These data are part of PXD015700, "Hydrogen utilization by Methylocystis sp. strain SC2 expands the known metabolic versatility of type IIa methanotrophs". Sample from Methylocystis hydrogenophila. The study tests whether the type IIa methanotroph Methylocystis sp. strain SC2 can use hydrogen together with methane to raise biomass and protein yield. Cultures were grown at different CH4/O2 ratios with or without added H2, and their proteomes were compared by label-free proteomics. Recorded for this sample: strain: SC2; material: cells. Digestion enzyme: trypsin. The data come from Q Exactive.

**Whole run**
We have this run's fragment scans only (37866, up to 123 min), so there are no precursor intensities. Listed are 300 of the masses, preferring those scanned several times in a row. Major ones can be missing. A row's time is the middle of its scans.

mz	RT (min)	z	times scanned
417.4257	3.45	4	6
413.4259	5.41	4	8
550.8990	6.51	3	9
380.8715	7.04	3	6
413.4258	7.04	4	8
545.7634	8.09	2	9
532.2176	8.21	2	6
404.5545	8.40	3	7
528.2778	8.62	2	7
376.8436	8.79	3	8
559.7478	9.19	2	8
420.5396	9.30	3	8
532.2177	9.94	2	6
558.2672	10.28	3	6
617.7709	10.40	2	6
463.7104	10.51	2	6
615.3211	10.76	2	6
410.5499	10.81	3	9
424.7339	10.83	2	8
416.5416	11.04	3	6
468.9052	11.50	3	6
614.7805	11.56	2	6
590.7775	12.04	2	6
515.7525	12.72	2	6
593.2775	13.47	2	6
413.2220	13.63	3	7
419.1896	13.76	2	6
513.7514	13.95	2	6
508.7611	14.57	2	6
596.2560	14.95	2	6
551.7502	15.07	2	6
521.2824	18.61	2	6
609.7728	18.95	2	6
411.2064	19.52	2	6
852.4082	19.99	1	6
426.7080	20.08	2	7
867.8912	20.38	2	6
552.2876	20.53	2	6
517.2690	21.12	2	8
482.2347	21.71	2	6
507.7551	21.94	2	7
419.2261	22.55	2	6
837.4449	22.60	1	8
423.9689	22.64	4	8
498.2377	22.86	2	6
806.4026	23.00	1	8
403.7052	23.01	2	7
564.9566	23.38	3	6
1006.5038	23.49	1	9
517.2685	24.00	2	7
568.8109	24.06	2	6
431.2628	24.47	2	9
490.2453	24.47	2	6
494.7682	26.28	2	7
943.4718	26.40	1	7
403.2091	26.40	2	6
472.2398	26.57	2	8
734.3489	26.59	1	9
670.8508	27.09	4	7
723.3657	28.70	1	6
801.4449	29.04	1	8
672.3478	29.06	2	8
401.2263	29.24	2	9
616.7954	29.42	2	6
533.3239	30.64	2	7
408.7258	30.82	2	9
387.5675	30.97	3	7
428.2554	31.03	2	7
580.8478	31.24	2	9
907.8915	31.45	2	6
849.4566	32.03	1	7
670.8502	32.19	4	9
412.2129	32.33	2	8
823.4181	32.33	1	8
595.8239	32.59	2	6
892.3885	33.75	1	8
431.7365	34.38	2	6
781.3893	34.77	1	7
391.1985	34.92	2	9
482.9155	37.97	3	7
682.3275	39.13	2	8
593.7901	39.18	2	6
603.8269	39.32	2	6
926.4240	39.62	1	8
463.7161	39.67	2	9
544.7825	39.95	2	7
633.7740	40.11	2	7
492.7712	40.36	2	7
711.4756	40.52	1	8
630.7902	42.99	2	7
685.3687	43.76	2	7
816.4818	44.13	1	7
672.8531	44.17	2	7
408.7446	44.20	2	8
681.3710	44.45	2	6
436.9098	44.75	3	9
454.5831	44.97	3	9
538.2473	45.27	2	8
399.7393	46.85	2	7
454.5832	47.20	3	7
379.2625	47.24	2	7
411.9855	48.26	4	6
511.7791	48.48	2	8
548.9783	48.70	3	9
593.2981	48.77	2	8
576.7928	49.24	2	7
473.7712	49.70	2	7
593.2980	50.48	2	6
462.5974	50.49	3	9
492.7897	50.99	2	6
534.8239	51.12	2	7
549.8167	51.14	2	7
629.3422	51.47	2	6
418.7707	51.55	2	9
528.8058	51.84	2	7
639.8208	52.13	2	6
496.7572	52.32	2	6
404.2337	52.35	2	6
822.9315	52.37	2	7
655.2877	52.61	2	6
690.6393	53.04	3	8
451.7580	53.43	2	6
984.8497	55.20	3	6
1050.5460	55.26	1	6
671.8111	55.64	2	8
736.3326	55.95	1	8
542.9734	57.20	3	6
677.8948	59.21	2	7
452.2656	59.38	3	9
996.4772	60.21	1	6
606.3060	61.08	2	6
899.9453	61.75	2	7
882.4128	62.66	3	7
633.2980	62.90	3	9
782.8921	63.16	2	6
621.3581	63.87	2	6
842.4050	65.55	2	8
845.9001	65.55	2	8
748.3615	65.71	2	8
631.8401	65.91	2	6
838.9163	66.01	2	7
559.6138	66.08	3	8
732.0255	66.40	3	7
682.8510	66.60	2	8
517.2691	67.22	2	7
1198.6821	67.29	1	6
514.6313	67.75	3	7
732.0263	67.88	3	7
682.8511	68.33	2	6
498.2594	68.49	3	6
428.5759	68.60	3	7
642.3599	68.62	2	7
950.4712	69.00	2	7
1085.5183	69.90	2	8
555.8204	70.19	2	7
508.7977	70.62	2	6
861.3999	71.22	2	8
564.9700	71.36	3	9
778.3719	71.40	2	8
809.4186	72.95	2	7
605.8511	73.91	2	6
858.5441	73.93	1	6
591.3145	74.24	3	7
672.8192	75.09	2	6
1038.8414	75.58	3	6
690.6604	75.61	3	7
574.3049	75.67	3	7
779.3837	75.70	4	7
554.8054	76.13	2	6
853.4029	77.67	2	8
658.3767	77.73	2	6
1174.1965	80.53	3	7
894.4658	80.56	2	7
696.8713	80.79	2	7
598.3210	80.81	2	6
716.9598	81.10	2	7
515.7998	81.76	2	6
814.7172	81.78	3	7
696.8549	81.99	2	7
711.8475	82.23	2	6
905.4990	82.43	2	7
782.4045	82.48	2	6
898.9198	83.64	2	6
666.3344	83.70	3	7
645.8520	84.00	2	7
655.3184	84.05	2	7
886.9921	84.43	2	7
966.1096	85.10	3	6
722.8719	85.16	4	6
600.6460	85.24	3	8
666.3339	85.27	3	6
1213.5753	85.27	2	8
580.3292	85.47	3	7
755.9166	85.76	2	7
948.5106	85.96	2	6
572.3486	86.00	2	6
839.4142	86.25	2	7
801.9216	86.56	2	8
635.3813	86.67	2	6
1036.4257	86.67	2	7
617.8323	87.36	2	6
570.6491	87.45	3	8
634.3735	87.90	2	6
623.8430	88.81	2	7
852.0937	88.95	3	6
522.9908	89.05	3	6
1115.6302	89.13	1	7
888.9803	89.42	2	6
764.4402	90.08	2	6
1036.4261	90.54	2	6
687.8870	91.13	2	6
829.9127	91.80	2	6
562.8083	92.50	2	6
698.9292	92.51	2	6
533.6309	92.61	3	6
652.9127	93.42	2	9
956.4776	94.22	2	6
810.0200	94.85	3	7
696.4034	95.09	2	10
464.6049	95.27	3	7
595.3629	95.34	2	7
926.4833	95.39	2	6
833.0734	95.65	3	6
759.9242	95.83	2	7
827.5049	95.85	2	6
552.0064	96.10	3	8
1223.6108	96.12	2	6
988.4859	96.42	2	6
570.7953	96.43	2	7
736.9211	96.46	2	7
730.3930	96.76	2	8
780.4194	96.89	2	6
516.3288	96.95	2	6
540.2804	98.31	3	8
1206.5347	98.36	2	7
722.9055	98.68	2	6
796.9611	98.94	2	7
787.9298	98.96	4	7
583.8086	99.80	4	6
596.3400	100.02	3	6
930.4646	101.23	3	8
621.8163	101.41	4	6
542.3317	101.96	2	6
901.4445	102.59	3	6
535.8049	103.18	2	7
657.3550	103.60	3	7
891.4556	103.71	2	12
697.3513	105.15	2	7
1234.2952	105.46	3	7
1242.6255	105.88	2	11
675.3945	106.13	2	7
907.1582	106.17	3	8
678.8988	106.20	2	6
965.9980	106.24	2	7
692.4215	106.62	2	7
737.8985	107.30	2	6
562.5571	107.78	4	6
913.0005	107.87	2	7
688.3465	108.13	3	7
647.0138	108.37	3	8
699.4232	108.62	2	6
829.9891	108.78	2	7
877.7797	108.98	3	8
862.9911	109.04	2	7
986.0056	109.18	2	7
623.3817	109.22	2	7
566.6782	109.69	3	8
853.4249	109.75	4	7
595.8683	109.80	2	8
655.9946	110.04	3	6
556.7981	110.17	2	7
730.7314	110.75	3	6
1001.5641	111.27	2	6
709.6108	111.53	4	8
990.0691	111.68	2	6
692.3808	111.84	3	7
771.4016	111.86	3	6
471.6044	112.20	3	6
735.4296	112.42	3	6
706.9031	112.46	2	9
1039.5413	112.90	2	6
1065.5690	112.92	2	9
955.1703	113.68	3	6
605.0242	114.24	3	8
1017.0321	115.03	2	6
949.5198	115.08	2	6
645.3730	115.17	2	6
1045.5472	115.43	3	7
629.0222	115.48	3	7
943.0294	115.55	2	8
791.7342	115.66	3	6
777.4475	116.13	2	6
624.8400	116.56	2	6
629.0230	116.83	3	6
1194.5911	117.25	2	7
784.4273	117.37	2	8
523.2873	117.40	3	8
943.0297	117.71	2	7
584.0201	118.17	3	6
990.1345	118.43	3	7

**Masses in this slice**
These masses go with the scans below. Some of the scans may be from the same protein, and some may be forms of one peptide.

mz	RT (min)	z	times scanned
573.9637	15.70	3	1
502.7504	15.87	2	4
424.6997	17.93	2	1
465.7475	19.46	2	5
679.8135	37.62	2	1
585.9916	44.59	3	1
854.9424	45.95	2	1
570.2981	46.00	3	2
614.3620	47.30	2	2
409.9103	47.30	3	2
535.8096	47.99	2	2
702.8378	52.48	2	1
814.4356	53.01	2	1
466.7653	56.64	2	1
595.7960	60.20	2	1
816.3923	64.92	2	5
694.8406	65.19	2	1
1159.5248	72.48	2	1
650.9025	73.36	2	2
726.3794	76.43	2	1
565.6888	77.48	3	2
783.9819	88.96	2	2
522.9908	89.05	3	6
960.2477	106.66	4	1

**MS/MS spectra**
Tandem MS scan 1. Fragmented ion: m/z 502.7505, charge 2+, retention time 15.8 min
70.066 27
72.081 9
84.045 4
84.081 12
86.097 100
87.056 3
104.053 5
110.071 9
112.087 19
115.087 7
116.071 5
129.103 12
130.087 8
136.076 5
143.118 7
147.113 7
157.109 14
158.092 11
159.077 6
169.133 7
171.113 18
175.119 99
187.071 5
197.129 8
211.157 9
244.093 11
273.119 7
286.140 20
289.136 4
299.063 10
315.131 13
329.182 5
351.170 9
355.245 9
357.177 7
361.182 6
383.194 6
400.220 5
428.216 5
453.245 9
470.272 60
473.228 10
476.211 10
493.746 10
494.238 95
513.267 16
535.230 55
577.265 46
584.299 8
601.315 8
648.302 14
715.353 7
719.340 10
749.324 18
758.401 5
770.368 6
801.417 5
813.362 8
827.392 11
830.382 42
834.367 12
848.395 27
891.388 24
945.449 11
Fragment assignments: 175.119 = y(1), 535.230 = y(4), 749.324 = y(6), 848.395 = y(7), 355.245 = b(3), 470.272 = b(4), 601.315 = b(5), 715.353 = b(6), 830.382 = b(7), 157.109 = y(1)-H2O, 158.092 = y(1)-NH3, 273.119 = y(2)-NH3, 453.245 = b(4)-NH3, 813.362 = b(7)-NH3, 493.746 = p-H2O++, 494.238 = p-NH3++, 72.081 = imm. V, 87.056 = imm. N, 104.053 = imm. M, 112.087 = imm. R-NH3
Best match: RVVDMNDR
Probability: 99%

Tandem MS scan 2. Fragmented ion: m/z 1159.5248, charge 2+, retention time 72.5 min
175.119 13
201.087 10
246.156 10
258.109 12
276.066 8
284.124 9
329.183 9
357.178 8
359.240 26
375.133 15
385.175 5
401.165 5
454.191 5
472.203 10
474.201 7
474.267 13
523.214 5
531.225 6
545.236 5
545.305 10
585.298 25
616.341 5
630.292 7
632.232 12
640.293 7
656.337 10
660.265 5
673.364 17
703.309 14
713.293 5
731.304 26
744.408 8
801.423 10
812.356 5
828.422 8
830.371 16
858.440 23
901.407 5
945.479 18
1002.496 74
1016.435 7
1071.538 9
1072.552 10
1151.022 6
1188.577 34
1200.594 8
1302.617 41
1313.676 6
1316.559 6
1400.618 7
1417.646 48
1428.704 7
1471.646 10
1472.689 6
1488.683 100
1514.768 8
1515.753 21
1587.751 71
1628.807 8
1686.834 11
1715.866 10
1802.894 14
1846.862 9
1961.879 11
Fragment assignments: 175.119 = y(1), 246.156 = y(2), 359.240 = y(3), 474.267 = y(4), 545.305 = y(5), 616.341 = y(6), 673.364 = y(7), 744.408 = y(8), 801.423 = y(9), 858.440 = y(10), 945.479 = y(11), 1002.496 = y(12), 1188.577 = y(13), 1302.617 = y(14), 1417.646 = y(15), 1488.683 = y(16), 1587.751 = y(17), 1686.834 = y(18), 1846.862 = y(19), 1961.879 = y(20), 201.087 = b(2), 258.109 = b(3), 357.178 = b(4), 472.203 = b(5), 632.232 = b(6), 731.304 = b(7), 830.371 = b(8), 901.407 = b(9), 1016.435 = b(10), 1316.559 = b(12), 656.337 = y(7)-NH3, 1400.618 = y(15)-NH3, 1471.646 = y(16)-NH3, 454.191 = b(5)-H2O, 713.293 = b(7)-H2O, 812.356 = b(8)-H2O, 329.183 = a(4), 703.309 = a(7), 1151.022 = p-NH3++, 276.066 = internal-DC[Carbamidomethyl], 375.133 = internal-VDC[Carbamidomethyl], 401.165 = internal-EGVD, 474.201 = internal-VDC[Carbamidomethyl]V
Best match: AEGVDC[Carbamidomethyl]VVADNWGSGGAGAADLAR
Probability: 99%

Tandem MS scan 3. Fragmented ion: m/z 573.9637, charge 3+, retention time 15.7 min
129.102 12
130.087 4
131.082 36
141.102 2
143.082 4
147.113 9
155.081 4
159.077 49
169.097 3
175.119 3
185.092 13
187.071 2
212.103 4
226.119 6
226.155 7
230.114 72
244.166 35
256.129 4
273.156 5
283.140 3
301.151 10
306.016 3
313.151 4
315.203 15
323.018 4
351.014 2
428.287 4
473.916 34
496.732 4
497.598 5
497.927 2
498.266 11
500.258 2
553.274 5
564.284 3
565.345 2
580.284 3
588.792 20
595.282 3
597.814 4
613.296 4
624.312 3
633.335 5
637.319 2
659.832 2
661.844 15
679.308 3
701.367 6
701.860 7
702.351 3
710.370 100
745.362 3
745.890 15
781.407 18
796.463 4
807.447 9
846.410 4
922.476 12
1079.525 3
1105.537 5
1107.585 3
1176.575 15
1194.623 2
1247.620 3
Fragment assignments: 147.113 = y(1), 244.166 = y(2), 315.203 = y(3), 428.287 = y(4), 565.345 = y(5), 807.447 = y(7), 922.476 = y(8), 1107.585 = y(10), 1194.623 = y(11), 597.814 = y(11)++, 633.335 = y(12)++, 661.844 = y(13)++, 710.370 = y(14)++, 745.890 = y(15)++, 497.598 = y(15)+++, 781.407 = y(16)++, 159.077 = b(2), 230.114 = b(3), 301.151 = b(4), 613.296 = b(8), 129.102 = y(1)-H2O, 130.087 = y(1)-NH3, 226.155 = y(2)-H2O, 701.367 = y(14)-H2O++, 701.860 = y(14)-NH3++, 212.103 = b(3)-H2O, 283.140 = b(4)-H2O, 595.282 = b(8)-H2O, 131.082 = a(2), 273.156 = a(4), 141.102 = internal-AP-CO, 143.082 = internal-AA, 155.081 = internal-PG, 169.097 = internal-AP, 226.119 = internal-APG, 313.151 = internal-PGAS, 498.266 = internal-PGASGK
Best match: SAAAPGASGKDNQHLAPK
Probability: 99%

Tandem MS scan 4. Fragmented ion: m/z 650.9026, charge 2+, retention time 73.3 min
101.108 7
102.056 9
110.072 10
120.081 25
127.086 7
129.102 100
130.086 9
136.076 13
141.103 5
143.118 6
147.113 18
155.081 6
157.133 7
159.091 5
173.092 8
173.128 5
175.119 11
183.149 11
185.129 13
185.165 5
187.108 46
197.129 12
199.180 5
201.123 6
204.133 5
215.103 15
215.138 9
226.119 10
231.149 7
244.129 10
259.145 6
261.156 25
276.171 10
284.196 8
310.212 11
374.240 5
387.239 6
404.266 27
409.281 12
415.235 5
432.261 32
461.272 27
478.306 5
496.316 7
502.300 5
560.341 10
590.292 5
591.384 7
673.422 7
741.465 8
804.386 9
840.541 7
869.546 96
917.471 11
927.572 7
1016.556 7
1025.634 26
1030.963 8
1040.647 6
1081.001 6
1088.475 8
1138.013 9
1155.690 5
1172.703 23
Fragment assignments: 147.113 = y(1), 261.156 = y(2), 374.240 = y(3), 461.272 = y(4), 560.341 = y(5), 673.422 = y(6), 869.546 = y(8), 1025.634 = y(10), 1172.703 = y(11), 276.171 = b(2), 432.261 = b(4), 741.465 = b(7), 840.541 = b(8), 927.572 = b(9), 1040.647 = b(10), 129.102 = y(1)-H2O, 130.086 = y(1)-NH3, 244.129 = y(2)-NH3, 259.145 = b(2)-NH3, 415.235 = b(4)-NH3, 101.108 = a(1), 404.266 = a(4), 173.128 = internal-SI-CO, 187.108 = internal-VS, 197.129 = internal-VP, 201.123 = internal-SI, 310.212 = internal-PVL, 409.281 = internal-VPVL, 496.316 = internal-PVLVS, 120.081 = imm. F
Best match: KFGVPVLVSINK
Probability: 98%

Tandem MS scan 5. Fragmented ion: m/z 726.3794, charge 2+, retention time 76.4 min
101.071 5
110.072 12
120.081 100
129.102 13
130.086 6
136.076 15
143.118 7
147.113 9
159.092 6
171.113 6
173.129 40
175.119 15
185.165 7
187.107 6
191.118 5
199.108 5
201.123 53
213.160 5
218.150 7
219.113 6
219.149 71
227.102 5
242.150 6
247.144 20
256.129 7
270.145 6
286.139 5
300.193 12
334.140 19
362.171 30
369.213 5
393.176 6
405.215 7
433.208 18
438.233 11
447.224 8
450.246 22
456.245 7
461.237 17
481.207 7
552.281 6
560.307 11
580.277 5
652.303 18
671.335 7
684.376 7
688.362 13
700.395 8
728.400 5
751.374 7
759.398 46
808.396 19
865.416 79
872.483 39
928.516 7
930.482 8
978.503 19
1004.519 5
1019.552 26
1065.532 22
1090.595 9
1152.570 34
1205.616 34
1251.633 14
Fragment assignments: 175.119 = y(1), 450.246 = y(4), 652.303 = y(6), 751.374 = y(7), 808.396 = y(8), 865.416 = y(9), 433.208 = y(9)++, 978.503 = y(10), 1065.532 = y(11), 1152.570 = y(12), 1251.633 = y(13), 201.123 = b(2), 300.193 = b(3), 369.213 = b(4)-H2O, 456.245 = b(5)-H2O, 173.129 = a(2), 143.118 = internal-LG-CO, 171.113 = internal-LG, 185.165 = internal-IV-CO, 187.107 = internal-VS, 191.118 = internal-FA-CO, 213.160 = internal-IV, 219.113 = internal-FA, 120.081 = imm. F
Best match: SIVSSLGGVSN[Deamidated]GFAR
Probability: 98%

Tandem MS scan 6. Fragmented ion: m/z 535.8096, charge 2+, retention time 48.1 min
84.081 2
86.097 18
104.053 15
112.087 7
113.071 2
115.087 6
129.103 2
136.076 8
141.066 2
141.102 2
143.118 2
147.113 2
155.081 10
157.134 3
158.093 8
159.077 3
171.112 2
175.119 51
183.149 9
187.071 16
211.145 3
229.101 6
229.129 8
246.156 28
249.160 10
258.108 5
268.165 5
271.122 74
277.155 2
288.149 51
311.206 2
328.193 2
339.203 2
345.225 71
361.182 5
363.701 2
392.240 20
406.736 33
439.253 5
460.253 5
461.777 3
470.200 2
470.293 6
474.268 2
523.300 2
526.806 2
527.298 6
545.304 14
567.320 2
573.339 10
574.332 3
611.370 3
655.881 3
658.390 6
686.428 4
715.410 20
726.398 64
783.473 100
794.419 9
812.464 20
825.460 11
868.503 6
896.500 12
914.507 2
Fragment assignments: 175.119 = y(1), 246.156 = y(2), 345.225 = y(3), 460.253 = y(4), 573.339 = y(5), 783.473 = y(7), 392.240 = y(7)++, 470.293 = y(8)++, 288.149 = b(2), 611.370 = b(5), 726.398 = b(6), 363.701 = b(6)++, 825.460 = b(7), 896.500 = b(8), 158.093 = y(1)-NH3, 229.129 = y(2)-NH3, 328.193 = y(3)-NH3, 461.777 = y(8)-NH3++, 271.122 = b(2)-NH3, 868.503 = a(8), 526.806 = p-H2O++, 527.298 = p-NH3++, 143.118 = internal-VA-CO, 171.112 = internal-VA, 183.149 = internal-PI-CO, 211.145 = internal-PI, 439.253 = internal-PIID, 86.097 = imm. L/I, 104.053 = imm. M, 112.087 = imm. R-NH3
Best match: MRPIIDVAR
Probability: 99%

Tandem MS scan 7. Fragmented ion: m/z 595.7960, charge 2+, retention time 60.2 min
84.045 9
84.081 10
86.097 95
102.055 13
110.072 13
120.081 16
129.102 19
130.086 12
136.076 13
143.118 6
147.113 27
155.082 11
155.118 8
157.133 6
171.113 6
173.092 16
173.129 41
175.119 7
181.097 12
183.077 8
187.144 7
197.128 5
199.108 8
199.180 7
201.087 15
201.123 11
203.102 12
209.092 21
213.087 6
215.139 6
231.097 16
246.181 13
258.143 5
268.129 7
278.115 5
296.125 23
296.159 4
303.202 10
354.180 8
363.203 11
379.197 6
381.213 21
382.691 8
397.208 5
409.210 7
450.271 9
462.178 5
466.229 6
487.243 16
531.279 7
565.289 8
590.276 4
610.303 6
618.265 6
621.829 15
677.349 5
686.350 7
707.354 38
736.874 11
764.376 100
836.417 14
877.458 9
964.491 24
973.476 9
Fragment assignments: 147.113 = y(1), 246.181 = y(2), 303.202 = y(3), 450.271 = y(4), 610.303 = y(5), 707.354 = y(6), 354.180 = y(6)++, 764.376 = y(7), 382.691 = y(7)++, 877.458 = y(8), 964.491 = y(9), 531.279 = y(10)++, 129.102 = y(1)-H2O, 130.086 = y(1)-NH3, 209.092 = b(2)-H2O, 296.125 = b(3)-H2O, 409.210 = b(4)-H2O, 466.229 = b(5)-H2O, 102.055 = a(1), 199.108 = a(2), 143.118 = internal-LG-CO, 155.082 = internal-GP, 171.113 = internal-LG, 173.129 = internal-SL-CO, 201.123 = internal-SL, 258.143 = internal-SLG, 462.178 = internal-GPC[Carbamidomethyl]F, 84.045 = imm. E-H2O, 84.081 = imm. K-NH3, 86.097 = imm. L/I, 120.081 = imm. F
Best match: EPSLGPC[Carbamidomethyl]FGVK
Probability: 99%

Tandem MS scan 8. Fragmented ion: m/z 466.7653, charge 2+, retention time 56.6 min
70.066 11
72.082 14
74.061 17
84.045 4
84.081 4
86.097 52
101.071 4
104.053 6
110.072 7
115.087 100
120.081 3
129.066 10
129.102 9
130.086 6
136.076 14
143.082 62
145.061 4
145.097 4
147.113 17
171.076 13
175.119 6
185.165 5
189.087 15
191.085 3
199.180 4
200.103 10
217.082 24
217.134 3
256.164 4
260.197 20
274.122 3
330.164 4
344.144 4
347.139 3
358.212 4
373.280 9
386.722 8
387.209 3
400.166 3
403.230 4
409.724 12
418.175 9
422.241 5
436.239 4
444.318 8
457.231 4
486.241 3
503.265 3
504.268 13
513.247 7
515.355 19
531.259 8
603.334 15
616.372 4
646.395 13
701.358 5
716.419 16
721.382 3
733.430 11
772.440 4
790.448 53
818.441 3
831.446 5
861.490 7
Fragment assignments: 147.113 = y(1), 260.197 = y(2), 373.280 = y(3), 444.318 = y(4), 515.355 = y(5), 646.395 = y(6), 733.430 = y(7), 790.448 = y(8), 861.490 = y(9), 143.082 = b(2), 200.103 = b(3), 418.175 = b(5), 129.102 = y(1)-H2O, 130.086 = y(1)-NH3, 358.212 = y(7)-H2O++, 772.440 = y(8)-H2O, 386.722 = y(8)-H2O++, 422.241 = y(9)-H2O++, 400.166 = b(5)-H2O, 115.087 = a(2), 101.071 = internal-AG-CO, 129.066 = internal-AG, 145.061 = internal-GS, 256.164 = internal-AAL, 274.122 = internal-MAA, 347.139 = internal-AGSM, 387.209 = internal-MAAL, 84.081 = imm. K-NH3, 86.097 = imm. L/I, 104.053 = imm. M
Best match: AAGSMAALLK
Probability: 99%

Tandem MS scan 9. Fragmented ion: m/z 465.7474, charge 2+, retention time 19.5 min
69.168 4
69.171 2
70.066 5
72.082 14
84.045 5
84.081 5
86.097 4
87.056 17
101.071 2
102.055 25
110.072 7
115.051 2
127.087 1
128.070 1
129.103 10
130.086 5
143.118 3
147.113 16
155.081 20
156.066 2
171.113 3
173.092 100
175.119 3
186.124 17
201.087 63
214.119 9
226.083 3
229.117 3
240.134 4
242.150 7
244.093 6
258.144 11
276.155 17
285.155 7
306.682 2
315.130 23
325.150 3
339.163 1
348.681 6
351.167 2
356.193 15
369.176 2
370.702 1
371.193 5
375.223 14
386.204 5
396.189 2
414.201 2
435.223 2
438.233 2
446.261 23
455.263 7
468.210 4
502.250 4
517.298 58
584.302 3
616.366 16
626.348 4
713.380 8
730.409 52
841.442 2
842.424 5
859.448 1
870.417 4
Fragment assignments: 147.113 = y(1), 276.155 = y(2), 375.223 = y(3), 446.261 = y(4), 517.298 = y(5), 616.366 = y(6), 730.409 = y(7), 859.448 = y(8), 201.087 = b(2), 315.130 = b(3), 414.201 = b(4), 129.103 = y(1)-H2O, 130.086 = y(1)-NH3, 258.144 = y(2)-H2O, 713.380 = y(7)-NH3, 841.442 = y(8)-H2O, 842.424 = y(8)-NH3, 396.189 = b(4)-H2O, 468.210 = b(5)-NH3, 173.092 = a(2), 386.204 = a(4), 143.118 = internal-VA-CO, 171.113 = internal-VA, 186.124 = internal-NV-CO, 214.119 = internal-NV, 226.083 = internal-EN-H2O, 229.117 = internal-VE, 242.150 = internal-VAA, 244.093 = internal-EN, 285.155 = internal-NVA, 356.193 = internal-NVAA, 371.193 = internal-AAVE, 72.082 = imm. V, 84.045 = imm. E-H2O, 84.081 = imm. K-NH3, 87.056 = imm. N, 102.055 = imm. E
Best match: AENVAAVEK
Probability: 99%

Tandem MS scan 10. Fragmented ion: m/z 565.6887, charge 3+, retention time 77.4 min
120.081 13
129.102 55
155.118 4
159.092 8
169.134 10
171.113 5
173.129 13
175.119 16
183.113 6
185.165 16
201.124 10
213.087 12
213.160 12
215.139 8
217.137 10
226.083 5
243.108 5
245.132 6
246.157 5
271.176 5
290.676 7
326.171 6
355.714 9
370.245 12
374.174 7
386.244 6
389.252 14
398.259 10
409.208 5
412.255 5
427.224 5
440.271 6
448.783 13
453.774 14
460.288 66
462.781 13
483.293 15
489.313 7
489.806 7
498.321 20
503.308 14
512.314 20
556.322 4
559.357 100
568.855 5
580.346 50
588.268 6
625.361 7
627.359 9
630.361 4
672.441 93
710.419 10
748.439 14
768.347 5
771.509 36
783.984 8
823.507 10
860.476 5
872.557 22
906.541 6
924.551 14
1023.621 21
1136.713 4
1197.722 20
Fragment assignments: 175.119 = y(1), 389.252 = y(3), 460.288 = y(4), 559.357 = y(5), 672.441 = y(6), 771.509 = y(7), 872.557 = y(8), 1197.722 = y(11), 783.984 = y(15)++, 370.245 = b(4), 710.419 = b(7), 355.714 = b(7)++, 823.507 = b(8), 412.255 = b(8)++, 924.551 = b(9), 462.781 = b(9)++, 1023.621 = b(10), 512.314 = b(10)++, 1136.713 = b(11), 568.855 = b(11)++, 271.176 = y(2)-NH3, 183.113 = b(2)-NH3, 120.081 = b(3)-H2O++, 906.541 = b(9)-H2O, 453.774 = b(9)-H2O++, 503.308 = b(10)-H2O++, 171.113 = internal-GL, 173.129 = internal-TV-CO, 185.165 = internal-VI-CO, 201.124 = internal-TV, 213.087 = internal-PD, 213.160 = internal-VI, 215.139 = internal-IT, 326.171 = internal-PDI
Best match: KAGLKPDITVIVATIR
Probability: 99%

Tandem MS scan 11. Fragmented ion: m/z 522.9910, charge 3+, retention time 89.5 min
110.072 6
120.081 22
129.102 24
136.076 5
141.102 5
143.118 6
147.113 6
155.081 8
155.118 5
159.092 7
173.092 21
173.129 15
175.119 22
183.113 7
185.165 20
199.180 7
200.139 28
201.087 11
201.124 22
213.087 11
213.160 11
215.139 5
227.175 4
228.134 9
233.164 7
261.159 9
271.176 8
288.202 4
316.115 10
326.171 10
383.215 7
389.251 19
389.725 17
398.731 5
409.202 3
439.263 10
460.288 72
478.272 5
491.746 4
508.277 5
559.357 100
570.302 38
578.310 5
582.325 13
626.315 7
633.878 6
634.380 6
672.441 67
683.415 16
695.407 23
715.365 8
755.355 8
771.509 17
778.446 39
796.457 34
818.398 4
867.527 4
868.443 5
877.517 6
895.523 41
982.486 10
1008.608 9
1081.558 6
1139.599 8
Relative to scan 10, this peptide measures about 128.09 Da lighter. Shared peaks include scan 10's y(1), y(3), y(4), y(5), y(6) and y(7). Moved by the same mass, divided by the ion's charge: scan 10's b(7) to 582.325 (b(6) here), b(8) to 695.407 (b(7) here), b(9) to 796.457 (b(8) here), b(9)++ to 398.731 (b(8)++ here), b(10) to 895.523 (b(9) here).
Fragment assignments: 175.119 = y(1), 288.202 = y(2), 389.251 = y(3), 460.288 = y(4), 559.357 = y(5), 672.441 = y(6), 771.509 = y(7), 582.325 = b(6), 695.407 = b(7), 796.457 = b(8), 398.731 = b(8)++, 895.523 = b(9), 1008.608 = b(10), 271.176 = y(2)-NH3, 778.446 = b(8)-H2O, 389.725 = b(8)-H2O++, 877.517 = b(9)-H2O, 439.263 = b(9)-H2O++, 867.527 = a(9), 155.081 = internal-AT-H2O, 173.092 = internal-AT, 173.129 = internal-TV-CO, 183.113 = internal-TV-H2O, 185.165 = internal-VI-CO, 201.124 = internal-TV, 213.087 = internal-PD, 213.160 = internal-VI, 215.139 = internal-IT, 326.171 = internal-PDI
Best match: AGLKPDITVIVATIR
Probability: 99%
Further peaks fit a co-eluting peptide: AEDIPDLVHHFFK [z=3] - 147.113 = y(1), 201.087 = b(2), 316.115 = b(3), 578.310 = y(4), 715.365 = y(5), 1139.599 = y(9)

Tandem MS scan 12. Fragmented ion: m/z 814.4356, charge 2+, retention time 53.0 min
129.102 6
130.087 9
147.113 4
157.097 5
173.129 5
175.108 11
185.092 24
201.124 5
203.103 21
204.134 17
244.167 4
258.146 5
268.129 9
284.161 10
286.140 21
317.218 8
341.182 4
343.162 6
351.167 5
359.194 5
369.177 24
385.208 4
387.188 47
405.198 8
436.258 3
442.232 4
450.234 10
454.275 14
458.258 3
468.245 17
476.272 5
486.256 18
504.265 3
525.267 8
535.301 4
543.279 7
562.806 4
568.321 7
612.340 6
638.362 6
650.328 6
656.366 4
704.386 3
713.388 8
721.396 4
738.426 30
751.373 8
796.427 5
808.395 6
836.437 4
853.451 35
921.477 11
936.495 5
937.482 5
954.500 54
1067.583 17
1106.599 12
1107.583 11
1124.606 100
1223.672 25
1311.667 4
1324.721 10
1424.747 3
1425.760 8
Fragment assignments: 147.113 = y(1), 204.134 = y(2), 317.218 = y(3), 454.275 = y(4), 568.321 = y(5), 738.426 = y(7), 853.451 = y(8), 954.500 = y(9), 1067.583 = y(10), 1124.606 = y(11), 562.806 = y(11)++, 1223.672 = y(12), 612.340 = y(12)++, 1324.721 = y(13), 1425.760 = y(14), 713.388 = y(14)++, 203.103 = b(2), 405.198 = b(4), 504.265 = b(5), 1424.747 = b(14), 129.102 = y(1)-H2O, 130.087 = y(1)-NH3, 721.396 = y(7)-NH3, 936.495 = y(9)-H2O, 937.482 = y(9)-NH3, 1106.599 = y(11)-H2O, 1107.583 = y(11)-NH3, 704.386 = y(14)-H2O++, 185.092 = b(2)-H2O, 286.140 = b(3)-H2O, 387.188 = b(4)-H2O, 486.256 = b(5)-H2O, 543.279 = b(6)-H2O, 656.366 = b(7)-H2O, 175.108 = a(2), 476.272 = a(5), 157.097 = internal-VG, 173.129 = internal-TV-CO, 201.124 = internal-TV, 258.146 = internal-TVG, 359.194 = internal-TTVG
Best match: TTTTVGLTDGLNHIGK
Probability: 99%

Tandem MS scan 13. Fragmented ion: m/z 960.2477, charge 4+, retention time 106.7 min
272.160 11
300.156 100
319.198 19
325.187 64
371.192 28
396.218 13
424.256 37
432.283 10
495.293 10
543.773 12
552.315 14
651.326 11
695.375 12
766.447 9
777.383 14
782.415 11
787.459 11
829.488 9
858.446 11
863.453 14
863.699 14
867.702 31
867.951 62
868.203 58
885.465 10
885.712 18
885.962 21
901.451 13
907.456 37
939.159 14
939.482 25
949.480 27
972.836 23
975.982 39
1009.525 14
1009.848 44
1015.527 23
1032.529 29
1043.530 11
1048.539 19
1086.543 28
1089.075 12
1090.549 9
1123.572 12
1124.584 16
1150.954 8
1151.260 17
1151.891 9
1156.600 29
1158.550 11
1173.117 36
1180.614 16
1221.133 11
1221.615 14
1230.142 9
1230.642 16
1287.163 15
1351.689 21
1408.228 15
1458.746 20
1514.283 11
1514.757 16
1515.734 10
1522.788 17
Fragment assignments: 319.198 = y(3), 432.283 = y(4), 949.480 = y(9), 1086.543 = y(10), 543.773 = y(10)++, 907.456 = y(18)++, 975.982 = y(19)++, 1032.529 = y(20)++, 1089.075 = y(21)++, 1124.584 = y(22)++, 1173.117 = y(23)++, 782.415 = y(23)+++, 1230.142 = y(24)++, 1287.163 = y(25)++, 858.446 = y(25)+++, 1351.689 = y(26)++, 901.451 = y(26)+++, 1408.228 = y(27)++, 939.159 = y(27)+++, 1458.746 = y(28)++, 972.836 = y(28)+++, 1522.788 = y(29)++, 1015.527 = y(29)+++, 1048.539 = y(30)+++, 1156.600 = y(33)+++, 885.465 = y(34)++++, 300.156 = b(3), 371.192 = b(4), 695.375 = b(7), 1221.133 = y(24)-H2O++, 1221.615 = y(24)-NH3++, 1514.283 = y(29)-NH3++, 272.160 = a(3), 325.187 = internal-PNL, 424.256 = internal-PNLV, 552.315 = internal-PNLVQ, 885.712 = y(34)++++ 13C, 885.962 = y(34)++++ 13C2, 1230.642 = y(24)++ 13C
Best match: DAIAPNLVQTLENNPAIIHGGPFANIAHGC[Carbamidomethyl]NSVIATK
Probability: 99%

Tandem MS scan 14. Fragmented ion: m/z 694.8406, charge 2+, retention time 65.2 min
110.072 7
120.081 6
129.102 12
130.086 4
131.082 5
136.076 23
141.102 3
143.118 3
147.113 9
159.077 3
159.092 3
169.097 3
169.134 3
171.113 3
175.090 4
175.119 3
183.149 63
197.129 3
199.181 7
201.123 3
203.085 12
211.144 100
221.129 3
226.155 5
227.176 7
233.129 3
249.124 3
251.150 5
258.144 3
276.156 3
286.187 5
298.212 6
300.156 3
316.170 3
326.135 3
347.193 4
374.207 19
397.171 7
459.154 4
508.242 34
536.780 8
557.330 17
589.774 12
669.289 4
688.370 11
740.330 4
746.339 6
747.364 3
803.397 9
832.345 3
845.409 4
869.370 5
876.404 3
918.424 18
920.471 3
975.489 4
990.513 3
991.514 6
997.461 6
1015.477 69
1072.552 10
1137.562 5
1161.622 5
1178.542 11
Fragment assignments: 147.113 = y(1), 276.156 = y(2), 347.193 = y(3), 557.330 = y(5), 688.370 = y(6), 803.397 = y(7), 918.424 = y(8), 1015.477 = y(9), 508.242 = y(9)++, 1178.542 = y(10), 589.774 = y(10)++, 211.144 = b(2), 374.207 = b(3), 129.102 = y(1)-H2O, 130.086 = y(1)-NH3, 258.144 = y(2)-H2O, 997.461 = y(9)-H2O, 183.149 = a(2), 459.154 = internal-PDDM, 669.289 = internal-PDDMPL, 136.076 = imm. Y
Best match: PLYPDDMPLAEK
Probability: 99%

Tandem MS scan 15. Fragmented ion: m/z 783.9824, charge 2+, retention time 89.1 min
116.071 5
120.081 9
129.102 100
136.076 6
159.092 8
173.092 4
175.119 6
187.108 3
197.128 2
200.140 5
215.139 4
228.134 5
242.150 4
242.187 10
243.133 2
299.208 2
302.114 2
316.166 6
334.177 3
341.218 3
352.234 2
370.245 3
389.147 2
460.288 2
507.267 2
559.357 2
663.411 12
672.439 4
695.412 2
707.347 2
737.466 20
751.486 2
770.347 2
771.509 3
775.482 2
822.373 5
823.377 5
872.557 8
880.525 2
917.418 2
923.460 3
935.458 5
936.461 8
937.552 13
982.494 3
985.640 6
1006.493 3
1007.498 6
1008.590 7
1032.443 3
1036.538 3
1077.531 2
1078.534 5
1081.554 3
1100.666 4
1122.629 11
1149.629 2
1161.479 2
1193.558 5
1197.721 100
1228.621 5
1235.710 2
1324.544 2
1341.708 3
The same neutral mass as scan 11, at another charge and at about the same time. Recurring here: that scan's b(7), y(1), y(4), y(5), y(6) and y(7).
Fragment assignments: 175.119 = y(1), 460.288 = y(4), 559.357 = y(5), 672.439 = y(6), 771.509 = y(7), 872.557 = y(8), 985.640 = y(9), 1100.666 = y(10), 1197.721 = y(11), 663.411 = y(12)++, 242.150 = b(3), 370.245 = b(4), 695.412 = b(7), 352.234 = b(4)-H2O, 299.208 = internal-GLK
Best match: AGLKPDITVIVATIR
Probability: 99%
Further peaks fit a co-eluting peptide: NILFVNLEGWHAR [z=2] - 228.134 = b(2), 341.218 = b(3), 1081.554 = y(9), 1228.621 = y(10), 1341.708 = y(11)

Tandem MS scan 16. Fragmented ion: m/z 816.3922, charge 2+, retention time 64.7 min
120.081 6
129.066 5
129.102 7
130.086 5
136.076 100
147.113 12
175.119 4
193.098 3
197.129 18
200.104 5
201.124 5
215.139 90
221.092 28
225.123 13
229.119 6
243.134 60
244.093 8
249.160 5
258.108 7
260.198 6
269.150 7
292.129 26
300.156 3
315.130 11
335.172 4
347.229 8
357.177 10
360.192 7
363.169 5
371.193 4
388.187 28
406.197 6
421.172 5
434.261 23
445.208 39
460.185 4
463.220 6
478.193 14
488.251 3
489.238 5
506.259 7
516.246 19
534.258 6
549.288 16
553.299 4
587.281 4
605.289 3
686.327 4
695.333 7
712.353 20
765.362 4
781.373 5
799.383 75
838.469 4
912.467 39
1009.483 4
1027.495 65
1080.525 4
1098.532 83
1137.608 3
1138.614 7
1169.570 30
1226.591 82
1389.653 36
Fragment assignments: 147.113 = y(1), 260.198 = y(2), 347.229 = y(3), 434.261 = y(4), 549.288 = y(5), 712.353 = y(6), 799.383 = y(7), 912.467 = y(8), 1027.495 = y(9), 1098.532 = y(10), 1169.570 = y(11), 1226.591 = y(12), 1389.653 = y(13), 695.333 = y(13)++, 243.134 = b(2), 406.197 = b(3), 463.220 = b(4), 534.258 = b(5), 605.289 = b(6), 129.102 = y(1)-H2O, 130.086 = y(1)-NH3, 781.373 = y(7)-H2O, 1009.483 = y(9)-H2O, 1080.525 = y(10)-H2O, 686.327 = y(13)-H2O++, 225.123 = b(2)-H2O, 388.187 = b(3)-H2O, 445.208 = b(4)-H2O, 516.246 = b(5)-H2O, 587.281 = b(6)-H2O, 215.139 = a(2), 506.259 = a(5), 129.066 = internal-GA, 193.098 = internal-YG-CO, 200.104 = internal-GAA, 201.124 = internal-IS, 221.092 = internal-YG, 229.119 = internal-DI, 258.108 = internal-AAD, 292.129 = internal-YGA, 300.156 = internal-ADI, 315.130 = internal-GAAD, 363.169 = internal-YGAA, 371.193 = internal-AADI, 136.076 = imm. Y
Best match: ELYGAADISYDSSIK
Probability: 99%

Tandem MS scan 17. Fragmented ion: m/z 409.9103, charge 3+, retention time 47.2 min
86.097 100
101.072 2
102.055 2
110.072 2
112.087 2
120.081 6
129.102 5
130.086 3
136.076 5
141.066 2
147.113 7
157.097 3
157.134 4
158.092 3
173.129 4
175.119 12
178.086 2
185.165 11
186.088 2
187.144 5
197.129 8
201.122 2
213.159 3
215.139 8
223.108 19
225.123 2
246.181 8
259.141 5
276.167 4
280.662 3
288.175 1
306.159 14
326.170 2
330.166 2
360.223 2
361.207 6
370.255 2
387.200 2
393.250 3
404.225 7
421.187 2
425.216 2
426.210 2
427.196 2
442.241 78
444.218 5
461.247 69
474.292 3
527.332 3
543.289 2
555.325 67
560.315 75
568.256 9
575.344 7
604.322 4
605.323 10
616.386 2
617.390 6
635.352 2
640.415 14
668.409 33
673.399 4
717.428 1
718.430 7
Fragment assignments: 175.119 = y(1), 276.167 = y(2), 404.225 = y(3), 461.247 = y(4), 560.315 = y(5), 280.662 = y(5)++, 673.399 = y(6), 442.241 = b(4), 555.325 = b(5), 668.409 = b(6), 158.092 = y(1)-NH3, 259.141 = y(2)-NH3, 387.200 = y(3)-NH3, 444.218 = y(4)-NH3, 543.289 = y(5)-NH3, 425.216 = b(4)-NH3, 527.332 = a(5), 640.415 = a(6), 129.102 = internal-VG-CO, 157.097 = internal-VG, 185.165 = internal-IV-CO, 186.088 = internal-GQ, 213.159 = internal-IV, 86.097 = imm. L/I, 101.072 = imm. Q, 112.087 = imm. R-NH3
Best match: RLGDIIVGQTR
Probability: 75%

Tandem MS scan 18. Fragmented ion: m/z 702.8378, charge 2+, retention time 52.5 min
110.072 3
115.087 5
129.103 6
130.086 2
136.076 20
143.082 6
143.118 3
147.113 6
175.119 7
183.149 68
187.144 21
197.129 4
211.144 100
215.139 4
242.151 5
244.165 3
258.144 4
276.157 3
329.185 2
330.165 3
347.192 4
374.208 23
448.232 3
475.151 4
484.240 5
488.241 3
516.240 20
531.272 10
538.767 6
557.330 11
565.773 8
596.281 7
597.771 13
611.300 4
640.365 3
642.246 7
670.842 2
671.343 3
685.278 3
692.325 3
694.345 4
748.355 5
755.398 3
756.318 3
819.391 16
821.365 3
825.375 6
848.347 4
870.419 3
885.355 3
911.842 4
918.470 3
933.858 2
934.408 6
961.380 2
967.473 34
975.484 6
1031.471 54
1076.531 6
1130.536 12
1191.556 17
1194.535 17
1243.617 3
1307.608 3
Against scan 14, this peptide measures about 15.99 Da heavier. Shared peaks include that scan's b(2), b(3), y(1), y(2), y(3) and y(5). Shifted by that mass, divided by the ion's charge: that scan's y(7) to 819.391, y(9) to 1031.471, y(9)++ to 516.240, y(10) to 1194.535, y(10)++ to 597.771.
Fragment assignments: 147.113 = y(1), 276.157 = y(2), 347.192 = y(3), 557.330 = y(5), 819.391 = y(7), 1031.471 = y(9), 516.240 = y(9)++, 1194.535 = y(10), 597.771 = y(10)++, 1307.608 = y(11), 211.144 = b(2), 374.208 = b(3), 848.347 = b(7), 129.103 = y(1)-H2O, 130.086 = y(1)-NH3, 258.144 = y(2)-H2O, 329.185 = y(3)-H2O, 330.165 = y(3)-NH3, 640.365 = y(6)-CH4SO, 755.398 = y(7)-CH4SO, 870.419 = y(8)-CH4SO, 967.473 = y(9)-CH4SO, 484.240 = y(9)-CH4SO++, 1130.536 = y(10)-CH4SO, 565.773 = y(10)-CH4SO++, 1243.617 = y(11)-CH4SO, 183.149 = a(2), 670.842 = p-CH4SO++, 475.151 = internal-PDDM[Oxidation], 136.076 = imm. Y, 671.343 = p-CH4SO++ 13C
Best match: PLYPDDM[Oxidation]PLAEK
Probability: 99%

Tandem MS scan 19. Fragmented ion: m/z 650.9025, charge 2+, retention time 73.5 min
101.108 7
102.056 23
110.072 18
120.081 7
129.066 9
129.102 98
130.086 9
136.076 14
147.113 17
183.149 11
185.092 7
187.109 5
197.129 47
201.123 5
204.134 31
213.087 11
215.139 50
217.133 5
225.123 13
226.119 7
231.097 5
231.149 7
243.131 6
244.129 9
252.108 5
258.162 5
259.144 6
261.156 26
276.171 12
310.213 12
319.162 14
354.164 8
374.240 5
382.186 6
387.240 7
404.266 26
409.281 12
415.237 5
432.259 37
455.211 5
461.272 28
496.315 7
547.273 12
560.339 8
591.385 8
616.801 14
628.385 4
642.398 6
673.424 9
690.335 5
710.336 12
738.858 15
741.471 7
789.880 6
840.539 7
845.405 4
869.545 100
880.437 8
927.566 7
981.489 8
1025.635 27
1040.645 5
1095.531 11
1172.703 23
The same precursor as scan 4 and at about the same time. Shared peaks include scan 4's y(2), y(3), y(4), y(5), y(6), y(8), y(10) and y(11).
Fragment assignments: 147.113 = y(1), 261.156 = y(2), 374.240 = y(3), 461.272 = y(4), 560.339 = y(5), 673.424 = y(6), 869.545 = y(8), 1025.635 = y(10), 1172.703 = y(11), 276.171 = b(2), 432.259 = b(4), 628.385 = b(6), 741.471 = b(7), 840.539 = b(8), 927.566 = b(9), 1040.645 = b(10), 129.102 = y(1)-H2O, 130.086 = y(1)-NH3, 244.129 = y(2)-NH3, 258.162 = b(2)-H2O, 259.144 = b(2)-NH3, 415.237 = b(4)-NH3, 101.108 = a(1), 404.266 = a(4), 310.213 = internal-PVL, 409.281 = internal-VPVL, 496.315 = internal-PVLVS, 120.081 = imm. F
Best match: KFGVPVLVSINK
Probability: 98%
Further peaks fit a co-eluting peptide: EIETPFHNTGLYDLDGK [z=3] - 204.134 = y(2), 319.162 = y(3), 547.273 = y(5), 710.336 = y(6), 880.437 = y(8), 981.489 = y(9), 1095.531 = y(10)

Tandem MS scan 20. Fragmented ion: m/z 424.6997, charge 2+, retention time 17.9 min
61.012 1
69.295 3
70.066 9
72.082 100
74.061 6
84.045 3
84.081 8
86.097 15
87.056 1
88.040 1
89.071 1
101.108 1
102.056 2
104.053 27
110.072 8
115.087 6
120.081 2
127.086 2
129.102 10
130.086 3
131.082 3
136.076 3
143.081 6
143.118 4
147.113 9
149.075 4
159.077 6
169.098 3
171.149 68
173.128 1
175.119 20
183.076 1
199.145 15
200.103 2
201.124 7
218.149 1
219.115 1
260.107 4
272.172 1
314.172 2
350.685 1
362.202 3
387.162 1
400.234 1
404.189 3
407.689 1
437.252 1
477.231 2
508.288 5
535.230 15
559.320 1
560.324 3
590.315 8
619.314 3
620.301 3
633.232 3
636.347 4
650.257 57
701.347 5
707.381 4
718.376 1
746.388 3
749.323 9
Against scan 1, the neutral mass is about 156.10 Da lighter. Recurring here: that scan's y(1), y(4) and y(6). Shifted by that mass: that scan's b(3) to 199.145 (b(2) here), b(4) to 314.172 (b(3) here).
Fragment assignments: 175.119 = y(1), 404.189 = y(3), 535.230 = y(4), 650.257 = y(5), 749.323 = y(6), 199.145 = b(2), 314.172 = b(3), 387.162 = y(3)-NH3, 633.232 = y(5)-NH3, 171.149 = a(2), 72.082 = imm. V, 87.056 = imm. N, 88.040 = imm. D, 104.053 = imm. M
Best match: VVDMNDR
Probability: 98%

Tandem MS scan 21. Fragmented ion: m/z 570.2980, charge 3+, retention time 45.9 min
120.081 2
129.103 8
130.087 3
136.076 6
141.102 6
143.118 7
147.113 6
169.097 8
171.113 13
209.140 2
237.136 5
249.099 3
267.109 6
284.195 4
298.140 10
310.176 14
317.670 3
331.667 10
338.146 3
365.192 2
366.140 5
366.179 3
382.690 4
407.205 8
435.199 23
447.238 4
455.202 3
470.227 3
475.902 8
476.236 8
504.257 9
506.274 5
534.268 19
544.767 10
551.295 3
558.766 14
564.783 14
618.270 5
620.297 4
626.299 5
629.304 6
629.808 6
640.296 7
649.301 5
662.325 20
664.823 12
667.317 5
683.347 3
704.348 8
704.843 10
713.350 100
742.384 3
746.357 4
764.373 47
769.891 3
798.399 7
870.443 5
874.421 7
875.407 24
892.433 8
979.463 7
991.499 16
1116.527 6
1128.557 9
Fragment assignments: 147.113 = y(1), 310.176 = y(2), 447.238 = y(3), 504.257 = y(4), 667.317 = y(5), 764.373 = y(6), 382.690 = y(6)++, 892.433 = y(7), 991.499 = y(8), 1128.557 = y(9), 564.783 = y(9)++, 629.304 = y(10)++, 664.823 = y(11)++, 713.350 = y(12)++, 475.902 = y(12)+++, 769.891 = y(13)++, 798.399 = y(14)++, 171.113 = b(2), 284.195 = b(3), 129.103 = y(1)-H2O, 130.087 = y(1)-NH3, 875.407 = y(7)-NH3, 620.297 = y(10)-H2O++, 704.348 = y(12)-H2O++, 704.843 = y(12)-NH3++, 143.118 = a(2), 141.102 = internal-PA-CO, 169.097 = internal-PA, 209.140 = internal-HV-CO, 237.136 = internal-HV, 249.099 = internal-EH-H2O, 267.109 = internal-EH, 298.140 = internal-PAE, 338.146 = internal-AEH, 365.192 = internal-HVQ, 366.179 = internal-EHV, 435.199 = internal-PAEH, 455.202 = internal-PYGH, 534.268 = internal-PAEHV, 618.270 = internal-PYGHY, 662.325 = internal-PAEHVQ, 136.076 = imm. Y, 476.236 = y(12)+++ 13C, 629.808 = y(10)++ 13C
Best match: LGIPAEHVQPYGHYK
Probability: 99%

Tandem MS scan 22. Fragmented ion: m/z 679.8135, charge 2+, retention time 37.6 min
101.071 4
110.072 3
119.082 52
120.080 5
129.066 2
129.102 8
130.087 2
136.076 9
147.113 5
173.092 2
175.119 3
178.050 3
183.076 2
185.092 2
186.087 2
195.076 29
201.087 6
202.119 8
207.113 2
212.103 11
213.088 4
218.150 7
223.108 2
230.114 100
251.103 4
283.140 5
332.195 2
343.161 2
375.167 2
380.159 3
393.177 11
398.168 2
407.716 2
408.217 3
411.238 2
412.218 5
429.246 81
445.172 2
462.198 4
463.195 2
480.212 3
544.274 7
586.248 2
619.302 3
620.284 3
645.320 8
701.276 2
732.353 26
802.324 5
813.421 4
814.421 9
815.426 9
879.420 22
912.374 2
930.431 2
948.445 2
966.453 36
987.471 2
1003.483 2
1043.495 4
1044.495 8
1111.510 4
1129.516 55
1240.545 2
Fragment assignments: 147.113 = y(1), 218.150 = y(2), 332.195 = y(3), 429.246 = y(4), 544.274 = y(5), 645.320 = y(6), 732.353 = y(7), 879.420 = y(8), 966.453 = y(9), 1129.516 = y(10), 230.114 = b(2), 393.177 = b(3), 480.212 = b(4), 129.102 = y(1)-H2O, 130.087 = y(1)-NH3, 411.238 = y(4)-H2O, 412.218 = y(4)-NH3, 948.445 = y(9)-H2O, 1111.510 = y(10)-H2O, 1240.545 = y(11)-NH3, 620.284 = y(11)-H2O++, 212.103 = b(2)-H2O, 213.088 = b(2)-NH3, 375.167 = b(3)-H2O, 462.198 = b(4)-H2O, 912.374 = b(8)-H2O, 202.119 = a(2), 186.087 = internal-NA, 223.108 = internal-YS-CO, 251.103 = internal-YS, 283.140 = internal-PNA, 380.159 = internal-YSF-H2O, 398.168 = internal-YSF, 101.071 = imm. Q, 120.080 = imm. F, 136.076 = imm. Y
Best match: TQYSFSTDPNAK
Probability: 99%

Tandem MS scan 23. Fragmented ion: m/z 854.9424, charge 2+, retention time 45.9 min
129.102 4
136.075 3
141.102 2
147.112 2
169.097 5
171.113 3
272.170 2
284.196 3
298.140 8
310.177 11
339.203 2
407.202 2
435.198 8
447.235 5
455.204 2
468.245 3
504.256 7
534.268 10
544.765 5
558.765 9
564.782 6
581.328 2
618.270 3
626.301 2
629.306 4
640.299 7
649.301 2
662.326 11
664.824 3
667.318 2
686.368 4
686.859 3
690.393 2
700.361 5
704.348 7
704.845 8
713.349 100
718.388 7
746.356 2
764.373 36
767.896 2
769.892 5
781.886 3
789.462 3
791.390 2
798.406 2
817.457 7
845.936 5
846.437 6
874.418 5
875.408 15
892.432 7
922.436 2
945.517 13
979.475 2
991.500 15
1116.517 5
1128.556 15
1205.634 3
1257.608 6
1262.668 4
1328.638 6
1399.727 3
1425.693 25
Same neutral mass as scan 21, in a different charge state and at about the same time. Recurring here: that scan's y(8), y(9), y(9)++, y(10)++, y(11)++, y(12)++, y(13)++ and y(14)++.
Fragment assignments: 147.112 = y(1), 310.177 = y(2), 447.235 = y(3), 504.256 = y(4), 667.318 = y(5), 764.373 = y(6), 892.432 = y(7), 991.500 = y(8), 1128.556 = y(9), 564.782 = y(9)++, 1257.608 = y(10), 629.306 = y(10)++, 1328.638 = y(11), 664.824 = y(11)++, 1425.693 = y(12), 713.349 = y(12)++, 769.892 = y(13)++, 798.406 = y(14)++, 171.113 = b(2), 284.196 = b(3), 581.328 = b(6), 718.388 = b(7), 817.457 = b(8), 945.517 = b(9), 1205.634 = b(11), 700.361 = b(13)++, 781.886 = b(14)++, 129.102 = y(1)-H2O, 875.408 = y(7)-NH3, 704.348 = y(12)-H2O++, 690.393 = a(7), 789.462 = a(8), 845.936 = p-H2O++, 846.437 = p-NH3++, 141.102 = internal-PA-CO, 169.097 = internal-PA, 298.140 = internal-PAE, 339.203 = internal-GIPA, 435.198 = internal-PAEH, 455.204 = internal-PYGH, 534.268 = internal-PAEHV, 618.270 = internal-PYGHY, 662.326 = internal-PAEHVQ, 136.075 = imm. Y, 704.845 = y(12)-H2O++ 13C
Best match: LGIPAEHVQPYGHYK
Probability: 99%

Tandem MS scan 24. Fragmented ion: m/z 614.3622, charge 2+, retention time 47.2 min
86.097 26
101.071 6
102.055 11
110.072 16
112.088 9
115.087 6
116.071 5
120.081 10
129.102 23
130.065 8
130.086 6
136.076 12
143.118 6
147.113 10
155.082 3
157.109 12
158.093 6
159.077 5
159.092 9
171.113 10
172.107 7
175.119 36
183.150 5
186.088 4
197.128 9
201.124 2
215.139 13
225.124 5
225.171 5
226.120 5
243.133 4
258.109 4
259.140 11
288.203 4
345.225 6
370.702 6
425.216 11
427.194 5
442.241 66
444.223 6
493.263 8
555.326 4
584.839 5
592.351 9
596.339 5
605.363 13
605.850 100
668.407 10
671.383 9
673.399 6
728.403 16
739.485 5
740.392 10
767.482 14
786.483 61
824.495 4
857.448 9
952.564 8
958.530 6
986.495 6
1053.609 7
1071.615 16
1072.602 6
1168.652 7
Fragment assignments: 175.119 = y(1), 673.399 = y(6), 786.483 = y(7), 958.530 = y(9), 1071.615 = y(10), 442.241 = b(4), 555.326 = b(5), 767.482 = b(7), 824.495 = b(8), 952.564 = b(9), 1053.609 = b(10), 157.109 = y(1)-H2O, 158.093 = y(1)-NH3, 259.140 = y(2)-NH3, 444.223 = y(4)-NH3, 425.216 = b(4)-NH3, 739.485 = a(7), 605.363 = p-H2O++, 605.850 = p-NH3++, 143.118 = internal-LG-CO, 171.113 = internal-LG, 186.088 = internal-GQ, 86.097 = imm. L/I, 101.071 = imm. Q, 112.088 = imm. R-NH3
Best match: RLGDIVIGQTR
Probability: 99%

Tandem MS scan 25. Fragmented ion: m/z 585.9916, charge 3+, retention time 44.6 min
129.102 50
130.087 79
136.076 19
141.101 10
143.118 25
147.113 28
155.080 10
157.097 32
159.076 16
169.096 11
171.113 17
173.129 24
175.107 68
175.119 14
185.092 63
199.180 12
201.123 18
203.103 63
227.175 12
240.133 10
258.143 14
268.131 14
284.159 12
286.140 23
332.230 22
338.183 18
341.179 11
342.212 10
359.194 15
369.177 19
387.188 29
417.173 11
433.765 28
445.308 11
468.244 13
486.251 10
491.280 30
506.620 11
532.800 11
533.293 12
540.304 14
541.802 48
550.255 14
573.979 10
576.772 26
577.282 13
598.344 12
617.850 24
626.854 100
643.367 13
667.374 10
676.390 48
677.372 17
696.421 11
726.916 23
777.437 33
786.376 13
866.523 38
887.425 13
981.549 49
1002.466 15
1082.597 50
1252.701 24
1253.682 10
Compared with scan 12, this peptide measures about 128.10 Da heavier. The peaks in common include that scan's b(2) and y(1). Moved by the same mass: scan 12's y(2) to 332.230 (y(3) here), y(5) to 696.421 (y(6) here), y(7) to 866.523 (y(8) here), y(8) to 981.549 (y(9) here), y(9) to 1082.597 (y(10) here).
Fragment assignments: 147.113 = y(1), 332.230 = y(3), 696.421 = y(6), 866.523 = y(8), 433.765 = y(8)++, 981.549 = y(9), 491.280 = y(9)++, 1082.597 = y(10), 541.802 = y(10)++, 598.344 = y(11)++, 1252.701 = y(12), 626.854 = y(12)++, 676.390 = y(13)++, 726.916 = y(14)++, 777.437 = y(15)++, 203.103 = b(2), 129.102 = y(1)-H2O, 130.087 = y(1)-NH3, 532.800 = y(10)-H2O++, 533.293 = y(10)-NH3++, 617.850 = y(12)-H2O++, 185.092 = b(2)-H2O, 286.140 = b(3)-H2O, 387.188 = b(4)-H2O, 175.107 = a(2), 143.118 = internal-GL-CO, 157.097 = internal-VG, 171.113 = internal-GL, 173.129 = internal-TV-CO, 201.123 = internal-TV, 240.133 = internal-TVG-H2O, 258.143 = internal-TVG, 359.194 = internal-TTVG
Best match: TTTTVGLTDGLNHIGKK
Probability: 99%

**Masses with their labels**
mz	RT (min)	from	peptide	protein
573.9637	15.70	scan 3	SAAAPGASGKDNQHLAPK	fhs
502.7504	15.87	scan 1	RVVDMNDR	fhs
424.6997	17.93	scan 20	VVDMNDR	fhs
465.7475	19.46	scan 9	AENVAAVEK	fhs
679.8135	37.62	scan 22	TQYSFSTDPNAK	a variant or close relative of fhs
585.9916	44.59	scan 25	TTTTVGLTDGLNHIGKK	fhs
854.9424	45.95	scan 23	LGIPAEHVQPYGHYK	fhs
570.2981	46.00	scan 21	LGIPAEHVQPYGHYK	fhs
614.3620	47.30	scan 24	RLGDIVIGQTR	fhs
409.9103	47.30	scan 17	RLGDIIVGQTR (uncertain)	-
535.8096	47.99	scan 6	MRPIIDVAR	fhs
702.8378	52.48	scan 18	PLYPDDM[Oxidation]PLAEK	fhs
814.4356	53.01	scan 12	TTTTVGLTDGLNHIGK	fhs
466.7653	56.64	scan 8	AAGSMAALLK	fhs
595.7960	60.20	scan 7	EPSLGPC[Carbamidomethyl]FGVK	fhs
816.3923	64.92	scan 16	ELYGAADISYDSSIK	fhs
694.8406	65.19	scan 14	PLYPDDMPLAEK	fhs
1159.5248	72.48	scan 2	AEGVDC[Carbamidomethyl]VVADNWGSGGAGAADLAR	a variant or close relative of fhs
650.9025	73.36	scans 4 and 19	KFGVPVLVSINK	fhs
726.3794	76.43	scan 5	SIVSSLGGVSN[Deamidated]GFAR	fhs
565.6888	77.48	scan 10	KAGLKPDITVIVATIR	fhs
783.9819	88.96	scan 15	AGLKPDITVIVATIR	fhs
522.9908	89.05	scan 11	AGLKPDITVIVATIR	fhs
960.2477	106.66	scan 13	DAIAPNLVQTLENNPAIIHGGPFANIAHGC[Carbamidomethyl]NSVIATK	fhs

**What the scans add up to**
- Scans 1, 2, 3, 4, 5, 6, 7, 8, 9, 10, 11, 12, 13, 14, 15, 16, 18, 19, 20, 21, 22, 23, 24 and 25: 20 peptides of Formate--tetrahydrofolate ligase (fhs, A0A3G8M752, Methylocystis rosea) or of its close relatives.